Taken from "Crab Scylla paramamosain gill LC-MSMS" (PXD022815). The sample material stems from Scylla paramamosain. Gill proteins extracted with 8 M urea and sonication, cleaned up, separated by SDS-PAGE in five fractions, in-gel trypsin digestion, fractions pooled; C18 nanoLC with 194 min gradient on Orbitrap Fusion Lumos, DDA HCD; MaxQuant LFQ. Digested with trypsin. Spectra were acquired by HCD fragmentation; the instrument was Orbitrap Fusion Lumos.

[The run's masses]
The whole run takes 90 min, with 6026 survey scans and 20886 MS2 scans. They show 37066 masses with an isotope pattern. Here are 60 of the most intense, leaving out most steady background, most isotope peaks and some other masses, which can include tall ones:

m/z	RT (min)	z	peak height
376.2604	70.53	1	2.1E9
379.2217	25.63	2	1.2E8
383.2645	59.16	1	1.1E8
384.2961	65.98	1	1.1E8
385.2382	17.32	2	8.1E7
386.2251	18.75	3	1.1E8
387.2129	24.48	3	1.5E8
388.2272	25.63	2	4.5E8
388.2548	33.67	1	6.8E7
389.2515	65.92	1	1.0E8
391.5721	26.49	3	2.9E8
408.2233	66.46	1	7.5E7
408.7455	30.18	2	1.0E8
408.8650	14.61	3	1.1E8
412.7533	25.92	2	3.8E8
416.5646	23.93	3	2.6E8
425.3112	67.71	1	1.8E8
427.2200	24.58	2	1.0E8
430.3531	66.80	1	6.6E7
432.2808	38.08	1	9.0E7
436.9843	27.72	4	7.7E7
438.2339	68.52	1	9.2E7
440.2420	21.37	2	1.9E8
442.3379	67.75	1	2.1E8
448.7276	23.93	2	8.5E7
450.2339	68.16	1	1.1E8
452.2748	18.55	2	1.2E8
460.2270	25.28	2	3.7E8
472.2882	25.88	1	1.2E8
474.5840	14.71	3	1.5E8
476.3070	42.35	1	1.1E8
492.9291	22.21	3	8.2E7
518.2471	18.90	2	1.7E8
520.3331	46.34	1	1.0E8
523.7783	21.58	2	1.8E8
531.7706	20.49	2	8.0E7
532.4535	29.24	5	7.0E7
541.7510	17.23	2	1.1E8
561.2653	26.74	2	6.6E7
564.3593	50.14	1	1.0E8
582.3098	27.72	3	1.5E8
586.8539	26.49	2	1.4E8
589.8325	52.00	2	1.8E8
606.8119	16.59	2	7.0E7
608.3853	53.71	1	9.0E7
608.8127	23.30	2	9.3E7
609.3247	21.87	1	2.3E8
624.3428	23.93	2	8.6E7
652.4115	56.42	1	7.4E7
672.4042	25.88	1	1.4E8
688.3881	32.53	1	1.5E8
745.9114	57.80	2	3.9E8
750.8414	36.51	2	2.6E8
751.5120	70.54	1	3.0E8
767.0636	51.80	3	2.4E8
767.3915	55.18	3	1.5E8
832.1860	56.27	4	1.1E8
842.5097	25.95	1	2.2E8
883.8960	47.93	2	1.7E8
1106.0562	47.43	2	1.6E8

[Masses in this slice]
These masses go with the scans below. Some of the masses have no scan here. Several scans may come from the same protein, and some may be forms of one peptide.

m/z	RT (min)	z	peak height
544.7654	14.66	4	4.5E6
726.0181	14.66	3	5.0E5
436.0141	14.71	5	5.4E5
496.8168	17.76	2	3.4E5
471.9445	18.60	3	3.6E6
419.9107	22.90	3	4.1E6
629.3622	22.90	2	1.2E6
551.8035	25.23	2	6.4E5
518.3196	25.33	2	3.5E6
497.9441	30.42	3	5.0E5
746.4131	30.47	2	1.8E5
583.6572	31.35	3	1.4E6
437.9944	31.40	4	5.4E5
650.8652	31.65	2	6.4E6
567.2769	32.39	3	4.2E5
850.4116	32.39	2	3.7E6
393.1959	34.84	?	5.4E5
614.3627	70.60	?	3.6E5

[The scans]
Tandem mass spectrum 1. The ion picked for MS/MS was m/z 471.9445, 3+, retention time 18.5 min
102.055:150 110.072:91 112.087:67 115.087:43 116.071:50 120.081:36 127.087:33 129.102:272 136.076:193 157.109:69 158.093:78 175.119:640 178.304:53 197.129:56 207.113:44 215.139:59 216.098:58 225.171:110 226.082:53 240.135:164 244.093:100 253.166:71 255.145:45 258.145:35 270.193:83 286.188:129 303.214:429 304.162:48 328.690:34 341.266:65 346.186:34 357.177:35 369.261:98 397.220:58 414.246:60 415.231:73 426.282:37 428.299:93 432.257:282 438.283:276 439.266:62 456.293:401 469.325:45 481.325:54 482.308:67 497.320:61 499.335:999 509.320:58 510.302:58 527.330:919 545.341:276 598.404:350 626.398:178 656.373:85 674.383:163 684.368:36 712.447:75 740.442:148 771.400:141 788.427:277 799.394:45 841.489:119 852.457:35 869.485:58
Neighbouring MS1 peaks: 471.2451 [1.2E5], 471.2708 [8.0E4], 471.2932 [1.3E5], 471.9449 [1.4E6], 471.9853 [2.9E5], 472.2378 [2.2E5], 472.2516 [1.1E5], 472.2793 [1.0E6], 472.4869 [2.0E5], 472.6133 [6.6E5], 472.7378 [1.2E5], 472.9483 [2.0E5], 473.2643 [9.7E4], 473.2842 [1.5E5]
Peak identities: 102.055 = immonium E, 112.087 = immonium R-17, 127.087 = b2-17(2+), 157.109 = y1-18, 158.093 = y1-17, 175.119 = y1, 216.098 = internal NE-28, 226.082 = internal NE-18, 240.135 = internal EK-18, 244.093 = internal NE, 253.166 = b2-17, 258.145 = internal EK, 270.193 = b2, 286.188 = y2-17, 303.214 = y2, 328.690 = y5-18(2+), 341.266 = a3, 357.177 = internal NEI, 369.261 = b3, 414.246 = y3-18, 415.231 = y3-17, 428.299 = a4, 432.257 = y3, 438.283 = b4-18, 439.266 = b4-17, 456.293 = b4, 499.335 = a5, 509.320 = b5-18, 510.302 = b5-17, 527.330 = b5, 545.341 = y4, 598.404 = a6, 626.398 = b6, 656.373 = y5-18, 674.383 = y5, 712.447 = a7, 740.442 = b7, 771.400 = y6-17, 788.427 = y6, 841.489 = a8, 852.457 = b8-17, 869.485 = b8
Call: RLVSAVNEIEKR
Probability correct: 99%
Protein: Arginine kinase Scy p 2.0101 (H6VGI3)

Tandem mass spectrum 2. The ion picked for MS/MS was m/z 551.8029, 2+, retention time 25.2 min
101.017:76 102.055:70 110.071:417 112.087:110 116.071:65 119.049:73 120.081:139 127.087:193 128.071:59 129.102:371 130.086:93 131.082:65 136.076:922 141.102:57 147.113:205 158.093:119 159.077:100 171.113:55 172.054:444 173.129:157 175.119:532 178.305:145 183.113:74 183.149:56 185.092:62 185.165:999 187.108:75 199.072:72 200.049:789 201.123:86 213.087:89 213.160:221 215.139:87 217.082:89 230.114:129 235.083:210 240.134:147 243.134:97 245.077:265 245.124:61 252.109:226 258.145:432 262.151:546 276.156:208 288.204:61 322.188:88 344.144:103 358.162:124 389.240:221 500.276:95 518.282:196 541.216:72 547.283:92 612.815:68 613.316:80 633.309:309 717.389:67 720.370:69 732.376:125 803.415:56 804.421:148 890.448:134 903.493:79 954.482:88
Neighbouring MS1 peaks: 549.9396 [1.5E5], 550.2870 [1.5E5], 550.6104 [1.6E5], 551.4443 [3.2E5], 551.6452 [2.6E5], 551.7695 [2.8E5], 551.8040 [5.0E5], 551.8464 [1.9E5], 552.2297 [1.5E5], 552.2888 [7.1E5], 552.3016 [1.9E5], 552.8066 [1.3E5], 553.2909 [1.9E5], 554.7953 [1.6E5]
Peak identities: 102.055 = immonium E, 129.102 = y1-18, 130.086 = y1-17, 147.113 = y1, 185.165 = a2, 213.160 = b2, 258.145 = y2-18, 276.156 = y2, 344.144 = internal VN(+0.98)E, 358.162 = internal N(+0.98)EI, 389.240 = y3, 500.276 = y4-18, 518.282 = y4, 633.309 = y5, 732.376 = y6, 803.415 = y7, 890.448 = y8
Call: LVSAVN(+0.98)EIEK
Probability correct: 99%
Protein: Arginine kinase Scy p 2.0101 (H6VGI3)

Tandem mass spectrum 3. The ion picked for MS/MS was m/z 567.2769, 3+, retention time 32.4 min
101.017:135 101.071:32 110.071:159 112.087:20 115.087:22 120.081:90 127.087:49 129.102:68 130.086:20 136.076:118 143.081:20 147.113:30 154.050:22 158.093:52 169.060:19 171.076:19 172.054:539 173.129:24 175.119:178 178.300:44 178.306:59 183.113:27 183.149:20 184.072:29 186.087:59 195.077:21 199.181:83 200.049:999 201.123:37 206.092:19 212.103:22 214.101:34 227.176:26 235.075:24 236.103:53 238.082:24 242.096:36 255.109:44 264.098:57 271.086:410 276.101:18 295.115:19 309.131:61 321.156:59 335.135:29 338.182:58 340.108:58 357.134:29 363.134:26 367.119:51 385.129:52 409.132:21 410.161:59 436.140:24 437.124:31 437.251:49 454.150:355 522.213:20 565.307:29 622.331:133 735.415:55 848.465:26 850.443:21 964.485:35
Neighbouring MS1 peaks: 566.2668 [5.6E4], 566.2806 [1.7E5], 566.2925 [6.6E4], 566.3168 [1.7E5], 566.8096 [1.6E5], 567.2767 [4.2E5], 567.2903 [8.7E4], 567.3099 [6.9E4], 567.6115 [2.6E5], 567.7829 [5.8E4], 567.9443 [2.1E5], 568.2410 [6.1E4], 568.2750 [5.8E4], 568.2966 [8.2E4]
Peak identities: 101.071 = immonium Q, 112.087 = immonium R-17, 136.076 = immonium Y, 158.093 = y1-17, 175.119 = y1, 199.181 = a2, 227.176 = b2, 321.156 = y2-17, 338.182 = y2, 437.251 = y3, 565.307 = y4, 622.331 = y5, 735.415 = y6, 850.443 = y7, 964.485 = y9
Call: IISM(+15.99)QM(+15.99)GGDLGQVYR
Probability correct: 99%
Protein: Arginine kinase Scy p 2.0101 (H6VGI3)

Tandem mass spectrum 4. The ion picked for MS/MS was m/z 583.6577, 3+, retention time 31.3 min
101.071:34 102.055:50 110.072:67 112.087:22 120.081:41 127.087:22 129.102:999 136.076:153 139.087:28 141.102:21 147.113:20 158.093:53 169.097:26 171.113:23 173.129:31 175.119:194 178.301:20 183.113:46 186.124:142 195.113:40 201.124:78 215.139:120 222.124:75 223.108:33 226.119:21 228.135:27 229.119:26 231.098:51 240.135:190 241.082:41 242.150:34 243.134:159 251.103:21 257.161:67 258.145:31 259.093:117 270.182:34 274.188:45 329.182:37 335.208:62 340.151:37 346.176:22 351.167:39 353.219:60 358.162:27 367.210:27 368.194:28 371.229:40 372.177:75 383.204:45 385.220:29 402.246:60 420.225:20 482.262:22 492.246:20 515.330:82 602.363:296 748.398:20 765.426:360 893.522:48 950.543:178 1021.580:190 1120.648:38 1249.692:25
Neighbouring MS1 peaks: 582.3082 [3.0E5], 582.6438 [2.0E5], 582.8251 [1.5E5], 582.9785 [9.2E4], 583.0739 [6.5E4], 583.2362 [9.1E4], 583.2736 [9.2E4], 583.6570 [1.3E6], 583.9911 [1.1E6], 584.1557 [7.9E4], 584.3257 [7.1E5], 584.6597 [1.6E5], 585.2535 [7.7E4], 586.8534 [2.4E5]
Peak identities: 101.071 = immonium Q, 102.055 = a1, 112.087 = immonium R-17, 136.076 = immonium Y, 158.093 = y1-17, 171.113 = internal VA, 173.129 = internal SL-28, 175.119 = y1, 183.113 = internal SL-18, 186.124 = internal GK, 201.124 = internal SL, 215.139 = internal LE-28, 223.108 = internal YS-28, 228.135 = internal QV, 229.119 = internal EV, 231.098 = internal EE-28, 240.135 = b2-18, 241.082 = internal EE-18, 242.150 = internal LQ, 243.134 = internal LE, 251.103 = internal YS, 257.161 = y2-17, 258.145 = b2, 259.093 = internal EE, 274.188 = y2, 329.182 = internal SLQ, 340.151 = internal EEV-18, 353.219 = b3-18, 358.162 = internal EEV, 371.229 = b3, 372.177 = internal LEE, 385.220 = y3-17, 402.246 = y3, 420.225 = internal AGKY, 482.262 = b4-18, 492.246 = internal YSLQ, 515.330 = y4, 602.363 = y5, 748.398 = y6-17, 765.426 = y6, 893.522 = y7, 950.543 = y8, 1021.580 = y9, 1120.648 = y10, 1249.692 = y11
Call: EKLEEVAGKYSLQVR
Probability correct: 99%
Protein: Arginine kinase Scy p 2.0101 (H6VGI3)

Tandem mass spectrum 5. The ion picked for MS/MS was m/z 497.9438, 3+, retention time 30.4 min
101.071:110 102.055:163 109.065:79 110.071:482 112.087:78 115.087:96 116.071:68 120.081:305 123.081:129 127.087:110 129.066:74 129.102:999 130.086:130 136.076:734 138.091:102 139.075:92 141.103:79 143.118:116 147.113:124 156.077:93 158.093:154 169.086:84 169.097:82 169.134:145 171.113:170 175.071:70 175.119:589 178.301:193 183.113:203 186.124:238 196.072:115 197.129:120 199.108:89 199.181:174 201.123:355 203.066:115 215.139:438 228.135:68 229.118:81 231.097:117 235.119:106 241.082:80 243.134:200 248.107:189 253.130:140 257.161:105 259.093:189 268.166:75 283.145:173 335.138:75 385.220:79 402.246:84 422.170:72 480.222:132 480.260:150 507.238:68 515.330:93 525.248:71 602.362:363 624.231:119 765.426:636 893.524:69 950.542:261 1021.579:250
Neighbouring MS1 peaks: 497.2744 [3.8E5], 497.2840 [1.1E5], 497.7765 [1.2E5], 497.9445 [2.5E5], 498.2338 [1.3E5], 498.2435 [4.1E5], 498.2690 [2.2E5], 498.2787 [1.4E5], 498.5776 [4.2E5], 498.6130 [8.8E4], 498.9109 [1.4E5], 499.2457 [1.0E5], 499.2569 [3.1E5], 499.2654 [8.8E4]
Compared with scan 4, this peptide measures about 257.14 Da lighter. Shared peaks include that scan's y1, y3, y4, y5, y6, y7, y8 and y9.
Peak identities: 101.071 = immonium Q, 102.055 = immonium E, 112.087 = immonium R-17, 136.076 = immonium Y, 158.093 = y1-17, 175.119 = y1, 215.139 = a2, 228.135 = internal VAG, 243.134 = b2, 257.161 = y2-17, 385.220 = y3-17, 402.246 = y3, 515.330 = y4, 602.362 = y5, 765.426 = y6, 893.524 = y7, 950.542 = y8, 1021.579 = y9
Call: LEEVAGKYSLQVR
Probability correct: 99%
Protein: Arginine kinase Scy p 2.0101 (H6VGI3)

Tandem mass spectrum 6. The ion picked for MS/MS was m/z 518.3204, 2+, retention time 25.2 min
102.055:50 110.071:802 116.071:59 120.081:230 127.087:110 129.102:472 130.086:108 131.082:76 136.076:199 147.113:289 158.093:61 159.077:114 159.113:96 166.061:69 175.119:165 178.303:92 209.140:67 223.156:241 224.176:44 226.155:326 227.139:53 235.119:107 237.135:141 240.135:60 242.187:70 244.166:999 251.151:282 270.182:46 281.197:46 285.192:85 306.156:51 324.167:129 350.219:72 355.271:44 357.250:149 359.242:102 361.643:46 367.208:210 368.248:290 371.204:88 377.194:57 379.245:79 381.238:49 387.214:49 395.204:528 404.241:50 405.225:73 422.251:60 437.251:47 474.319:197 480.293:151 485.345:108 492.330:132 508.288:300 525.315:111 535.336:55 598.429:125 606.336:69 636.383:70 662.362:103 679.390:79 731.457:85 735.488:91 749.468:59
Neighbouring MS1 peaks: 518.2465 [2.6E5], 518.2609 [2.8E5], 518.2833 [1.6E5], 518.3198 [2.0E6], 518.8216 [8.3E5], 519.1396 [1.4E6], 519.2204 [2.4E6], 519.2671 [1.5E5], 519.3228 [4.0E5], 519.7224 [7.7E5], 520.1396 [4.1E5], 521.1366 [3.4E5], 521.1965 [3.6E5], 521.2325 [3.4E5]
Peak identities: none made
Call: no confident match

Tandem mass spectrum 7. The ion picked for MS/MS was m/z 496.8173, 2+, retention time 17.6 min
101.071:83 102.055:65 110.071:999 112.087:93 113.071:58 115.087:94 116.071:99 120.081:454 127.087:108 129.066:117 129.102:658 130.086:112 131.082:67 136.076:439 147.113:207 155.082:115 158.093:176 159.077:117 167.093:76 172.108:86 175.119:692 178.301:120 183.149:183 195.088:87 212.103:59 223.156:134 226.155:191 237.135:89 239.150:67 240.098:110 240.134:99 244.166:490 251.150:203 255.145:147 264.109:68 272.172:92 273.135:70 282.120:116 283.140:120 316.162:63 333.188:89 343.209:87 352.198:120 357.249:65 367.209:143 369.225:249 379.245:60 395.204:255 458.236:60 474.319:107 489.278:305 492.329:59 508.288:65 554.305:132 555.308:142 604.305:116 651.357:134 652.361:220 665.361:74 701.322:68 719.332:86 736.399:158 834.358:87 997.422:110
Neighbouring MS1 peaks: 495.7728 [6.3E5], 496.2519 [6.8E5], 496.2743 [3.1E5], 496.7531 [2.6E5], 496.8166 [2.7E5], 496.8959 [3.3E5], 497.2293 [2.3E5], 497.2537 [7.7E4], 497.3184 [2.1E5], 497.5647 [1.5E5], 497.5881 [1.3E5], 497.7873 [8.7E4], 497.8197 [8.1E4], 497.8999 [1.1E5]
Peak identities: 110.071 = immonium H, 129.102 = y1-18, 130.086 = y1-17, 131.082 = a2, 147.113 = y1, 159.077 = b2, 226.155 = y2-18, 240.134 = b3-18, 244.166 = y2, 357.249 = y3, 367.209 = a4, 379.245 = internal HIK, 395.204 = b4, 492.329 = internal HIKL, 508.288 = b5
Call: ASVHIKLPK
Probability correct: 99%
Protein: Arginine kinase Scy p 2.0101 (H6VGI3)

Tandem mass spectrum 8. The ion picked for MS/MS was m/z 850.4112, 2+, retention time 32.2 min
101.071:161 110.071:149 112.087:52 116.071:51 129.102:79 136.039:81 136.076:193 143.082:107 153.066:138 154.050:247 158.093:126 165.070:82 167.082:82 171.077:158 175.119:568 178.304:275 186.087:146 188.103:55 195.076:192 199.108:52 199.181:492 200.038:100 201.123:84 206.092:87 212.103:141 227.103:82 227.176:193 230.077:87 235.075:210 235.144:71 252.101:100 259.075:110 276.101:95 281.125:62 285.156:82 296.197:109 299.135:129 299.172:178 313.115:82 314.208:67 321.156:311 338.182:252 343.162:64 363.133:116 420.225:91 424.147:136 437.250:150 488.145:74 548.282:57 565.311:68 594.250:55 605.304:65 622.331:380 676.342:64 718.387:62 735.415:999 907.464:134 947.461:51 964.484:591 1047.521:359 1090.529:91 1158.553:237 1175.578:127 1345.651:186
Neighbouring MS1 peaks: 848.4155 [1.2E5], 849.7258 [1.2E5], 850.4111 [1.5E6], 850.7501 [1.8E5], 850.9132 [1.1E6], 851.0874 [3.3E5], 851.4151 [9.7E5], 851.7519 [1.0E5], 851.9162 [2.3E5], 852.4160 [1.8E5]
Same neutral mass as scan 3, at another charge and at about the same time. Shared peaks include scan 3's b2, y1, y2, y3, y4, y5, y6 and y9.
Peak identities: 101.071 = immonium Q, 112.087 = immonium R-17, 136.076 = immonium Y, 158.093 = y1-17, 175.119 = y1, 186.087 = internal GQ, 199.181 = a2, 201.123 = internal IS, 227.176 = b2, 230.077 = internal GGD, 235.075 = internal SM(+15.99), 276.101 = internal M(+15.99)Q, 285.156 = internal GQV, 296.197 = b3-18, 299.172 = internal LGQ, 314.208 = b3, 321.156 = y2-17, 338.182 = y2, 343.162 = internal GGDL, 363.133 = internal SM(+15.99)Q, 420.225 = y3-17, 437.250 = y3, 548.282 = y4-17, 565.311 = y4, 605.304 = y5-17, 622.331 = y5, 718.387 = y6-17, 735.415 = y6, 907.464 = y8, 947.461 = y9-17, 964.484 = y9, 1047.521 = y10-64, 1175.578 = y11-64
Call: IISM(+15.99)QM(+15.99)GGDLGQVYR
Probability correct: 99%
Protein: Arginine kinase Scy p 2.0101 (H6VGI3)

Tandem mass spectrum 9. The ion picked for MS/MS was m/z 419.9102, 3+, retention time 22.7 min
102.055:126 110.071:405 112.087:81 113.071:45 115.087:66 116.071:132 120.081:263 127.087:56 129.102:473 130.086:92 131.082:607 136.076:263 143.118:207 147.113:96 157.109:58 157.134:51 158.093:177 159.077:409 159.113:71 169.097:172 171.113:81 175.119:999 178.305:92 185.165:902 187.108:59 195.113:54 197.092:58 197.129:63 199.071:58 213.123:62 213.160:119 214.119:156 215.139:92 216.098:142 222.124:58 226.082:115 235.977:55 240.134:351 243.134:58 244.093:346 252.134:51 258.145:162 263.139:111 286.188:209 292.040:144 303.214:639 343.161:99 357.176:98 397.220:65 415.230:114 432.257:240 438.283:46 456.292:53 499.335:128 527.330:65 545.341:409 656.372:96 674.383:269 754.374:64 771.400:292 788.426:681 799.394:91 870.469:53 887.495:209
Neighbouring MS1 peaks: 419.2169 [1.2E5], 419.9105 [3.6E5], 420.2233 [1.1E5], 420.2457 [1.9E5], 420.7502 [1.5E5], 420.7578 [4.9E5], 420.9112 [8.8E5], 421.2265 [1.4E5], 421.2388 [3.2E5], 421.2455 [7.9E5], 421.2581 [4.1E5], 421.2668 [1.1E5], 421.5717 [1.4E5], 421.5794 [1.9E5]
Compared with scan 1, this peptide measures about 156.10 Da lighter. Recurring here: scan 1's y1, y2, y3, y4, y5 and y6. Moved by the same mass: scan 1's b3 to 213.160 (b2 here).
Peak identities: 102.055 = immonium E, 112.087 = immonium R-17, 131.082 = internal SA-28, 143.118 = internal AV-28, 157.109 = y1-18, 158.093 = y1-17, 159.077 = internal SA, 159.113 = internal VS-28, 169.097 = internal VS-18, 171.113 = internal AV, 175.119 = y1, 185.165 = a2, 187.108 = internal VS, 213.160 = b2, 214.119 = internal VN, 215.139 = internal EI-28, 216.098 = internal NE-28, 226.082 = internal NE-18, 240.134 = internal EK-18, 243.134 = internal EI, 244.093 = internal NE, 258.145 = internal EK, 286.188 = y2-17, 303.214 = y2, 343.161 = internal VNE, 357.176 = internal NEI, 415.230 = y3-17, 432.257 = y3, 527.330 = y4-18, 545.341 = y4, 656.372 = y5-18, 674.383 = y5, 771.400 = y6-17, 788.426 = y6, 870.469 = y7-17, 887.495 = y7
Call: LVSAVNEIEKR
Probability correct: 99%
Protein: Arginine kinase Scy p 2.0101 (H6VGI3)

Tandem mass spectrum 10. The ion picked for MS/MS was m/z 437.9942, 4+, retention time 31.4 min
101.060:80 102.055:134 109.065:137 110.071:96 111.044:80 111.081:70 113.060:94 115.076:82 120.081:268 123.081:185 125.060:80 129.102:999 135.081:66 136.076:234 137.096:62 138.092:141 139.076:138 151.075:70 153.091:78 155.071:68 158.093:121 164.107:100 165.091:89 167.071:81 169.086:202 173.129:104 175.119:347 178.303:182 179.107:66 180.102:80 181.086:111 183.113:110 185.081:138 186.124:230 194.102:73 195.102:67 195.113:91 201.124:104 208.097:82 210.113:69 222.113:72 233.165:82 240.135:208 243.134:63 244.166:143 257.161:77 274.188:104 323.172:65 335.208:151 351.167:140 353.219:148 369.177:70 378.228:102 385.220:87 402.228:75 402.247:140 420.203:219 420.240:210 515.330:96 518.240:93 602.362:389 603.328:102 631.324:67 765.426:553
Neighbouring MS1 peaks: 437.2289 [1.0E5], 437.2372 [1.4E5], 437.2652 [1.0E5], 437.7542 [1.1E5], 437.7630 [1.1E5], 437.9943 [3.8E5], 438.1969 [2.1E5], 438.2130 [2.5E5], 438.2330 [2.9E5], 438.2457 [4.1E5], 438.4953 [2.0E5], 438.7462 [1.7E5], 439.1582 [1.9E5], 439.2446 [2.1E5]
The same neutral mass as scan 4, at another charge and at about the same time. Recurring here: that scan's y1, y2, y3, y4, y5 and y6.
Peak identities: 102.055 = a1, 136.076 = immonium Y, 158.093 = y1-17, 175.119 = y1, 240.135 = b2-18, 257.161 = y2-17, 274.188 = y2, 353.219 = b3-18, 385.220 = y3-17, 402.247 = y3, 515.330 = y4, 602.362 = y5, 765.426 = y6
Call: EKLEEVAGKYSLQVR
Probability correct: 90%
Protein: Arginine kinase Scy p 2.0101 (H6VGI3)

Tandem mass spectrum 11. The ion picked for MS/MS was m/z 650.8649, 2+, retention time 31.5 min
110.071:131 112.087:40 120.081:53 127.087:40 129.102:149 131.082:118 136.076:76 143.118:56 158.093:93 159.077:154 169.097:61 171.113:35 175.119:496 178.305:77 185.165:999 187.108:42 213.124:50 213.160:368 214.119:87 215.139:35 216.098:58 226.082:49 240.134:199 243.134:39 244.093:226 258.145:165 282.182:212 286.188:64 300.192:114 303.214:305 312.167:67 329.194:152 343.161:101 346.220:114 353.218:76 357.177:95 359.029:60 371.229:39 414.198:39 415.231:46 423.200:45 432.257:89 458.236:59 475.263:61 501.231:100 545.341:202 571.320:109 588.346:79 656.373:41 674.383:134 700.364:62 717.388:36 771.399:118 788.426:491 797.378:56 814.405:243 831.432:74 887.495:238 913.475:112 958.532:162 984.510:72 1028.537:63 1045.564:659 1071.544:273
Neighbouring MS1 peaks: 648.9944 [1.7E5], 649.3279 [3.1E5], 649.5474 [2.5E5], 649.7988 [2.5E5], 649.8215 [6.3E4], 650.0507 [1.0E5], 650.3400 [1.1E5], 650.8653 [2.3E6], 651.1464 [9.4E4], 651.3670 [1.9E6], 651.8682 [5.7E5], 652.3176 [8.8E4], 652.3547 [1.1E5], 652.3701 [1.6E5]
Peak identities: 112.087 = immonium R-17, 129.102 = a1, 158.093 = y1-17, 175.119 = y1, 240.134 = internal VSA-18, 258.145 = internal VSA, 286.188 = y2-17, 303.214 = y2, 343.161 = internal VNE, 353.218 = internal IEK-18, 357.177 = internal NEI, 371.229 = internal IEK, 414.198 = internal AVNE, 415.231 = y3-17, 432.257 = y3, 545.341 = y4, 656.373 = y5-18, 674.383 = y5, 771.399 = y6-17, 788.426 = y6, 887.495 = y7, 958.532 = y8, 1028.537 = y9-17, 1045.564 = y9
Call: (+43.01)-LVSAVNEIEKR
Probability correct: 35%
Runners-up: LVSAVNEIEK(+43.01)R (prob. 10%)
The site of the modification is ambiguous.
Protein: Arginine kinase Scy p 2.0101 (H6VGI3), if the peptide is right

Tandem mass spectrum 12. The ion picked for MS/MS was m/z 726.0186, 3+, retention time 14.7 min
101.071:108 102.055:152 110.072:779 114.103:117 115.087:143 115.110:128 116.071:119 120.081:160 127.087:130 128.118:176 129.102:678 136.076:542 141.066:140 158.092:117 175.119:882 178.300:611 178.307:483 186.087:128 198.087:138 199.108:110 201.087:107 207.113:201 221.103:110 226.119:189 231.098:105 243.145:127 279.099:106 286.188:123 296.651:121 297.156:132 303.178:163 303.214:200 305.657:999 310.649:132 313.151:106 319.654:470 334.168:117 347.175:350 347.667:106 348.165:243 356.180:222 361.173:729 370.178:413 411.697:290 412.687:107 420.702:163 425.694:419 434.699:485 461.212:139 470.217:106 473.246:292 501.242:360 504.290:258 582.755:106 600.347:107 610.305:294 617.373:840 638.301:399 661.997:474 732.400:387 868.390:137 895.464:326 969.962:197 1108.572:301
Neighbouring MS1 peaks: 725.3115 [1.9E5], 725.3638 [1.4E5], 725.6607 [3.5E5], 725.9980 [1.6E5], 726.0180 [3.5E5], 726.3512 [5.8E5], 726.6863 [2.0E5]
Peak identities: 102.055 = immonium E, 110.072 = immonium H, 136.076 = immonium Y, 141.066 = b2-18, 158.092 = b3(2+), 175.119 = y1, 201.087 = internal EA, 231.098 = internal TE, 243.145 = internal NK, 279.099 = internal YD, 286.188 = y2-17, 303.214 = y2, 310.649 = b6-18(2+), 319.654 = b6(2+), 361.173 = b7-18(2+), 370.178 = b7(2+), 425.694 = b8-18(2+), 434.699 = b8(2+), 461.212 = b9-18(2+), 470.217 = b9(2+), 473.246 = a5, 501.242 = b5, 504.290 = y4, 582.755 = b12-18(2+), 600.347 = y5-17, 610.305 = y11-18(2+), 617.373 = y5, 638.301 = b6, 732.400 = y6, 868.390 = b8, 895.464 = y7, 1108.572 = y10
Call: GTRGEHTEAEGGVYDISNKR
Probability correct: 99%
Protein: Arginine kinase Scy p 2.0101 (H6VGI3)

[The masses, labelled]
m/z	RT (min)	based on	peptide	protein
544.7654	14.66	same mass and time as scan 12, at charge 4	GTRGEHTEAEGGVYDISNKR	Arginine kinase Scy p 2.0101 (H6VGI3)
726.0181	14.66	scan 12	GTRGEHTEAEGGVYDISNKR	Arginine kinase Scy p 2.0101 (H6VGI3)
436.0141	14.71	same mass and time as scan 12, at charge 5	GTRGEHTEAEGGVYDISNKR	Arginine kinase Scy p 2.0101 (H6VGI3)
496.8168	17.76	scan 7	ASVHIKLPK	Arginine kinase Scy p 2.0101 (H6VGI3)
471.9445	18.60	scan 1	RLVSAVNEIEKR	Arginine kinase Scy p 2.0101 (H6VGI3)
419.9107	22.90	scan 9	LVSAVNEIEKR	Arginine kinase Scy p 2.0101 (H6VGI3)
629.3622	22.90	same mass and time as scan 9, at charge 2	LVSAVNEIEKR	Arginine kinase Scy p 2.0101 (H6VGI3)
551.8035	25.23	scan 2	LVSAVN(+0.98)EIEK	Arginine kinase Scy p 2.0101 (H6VGI3)
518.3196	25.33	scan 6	unassigned	-
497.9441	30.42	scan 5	LEEVAGKYSLQVR	Arginine kinase Scy p 2.0101 (H6VGI3)
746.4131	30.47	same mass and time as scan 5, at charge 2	LEEVAGKYSLQVR	Arginine kinase Scy p 2.0101 (H6VGI3)
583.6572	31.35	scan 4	EKLEEVAGKYSLQVR	Arginine kinase Scy p 2.0101 (H6VGI3)
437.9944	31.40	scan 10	EKLEEVAGKYSLQVR	Arginine kinase Scy p 2.0101 (H6VGI3)
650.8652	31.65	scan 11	(+43.01)-LVSAVNEIEKR (only a guess)	Arginine kinase Scy p 2.0101 (H6VGI3), if the peptide is right
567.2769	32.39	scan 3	IISM(+15.99)QM(+15.99)GGDLGQVYR	Arginine kinase Scy p 2.0101 (H6VGI3)
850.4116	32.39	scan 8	IISM(+15.99)QM(+15.99)GGDLGQVYR	Arginine kinase Scy p 2.0101 (H6VGI3)
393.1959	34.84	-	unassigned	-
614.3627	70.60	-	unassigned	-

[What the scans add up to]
- Scans 1, 2, 3, 4, 5, 7, 8, 9, 10 and 12: 8 peptides of Arginine kinase Scy p 2.0101 (H6VGI3). These scans cover residues 230-256, 281-289 and 295-329 of its 357 residues. Scan 11 may belong here too.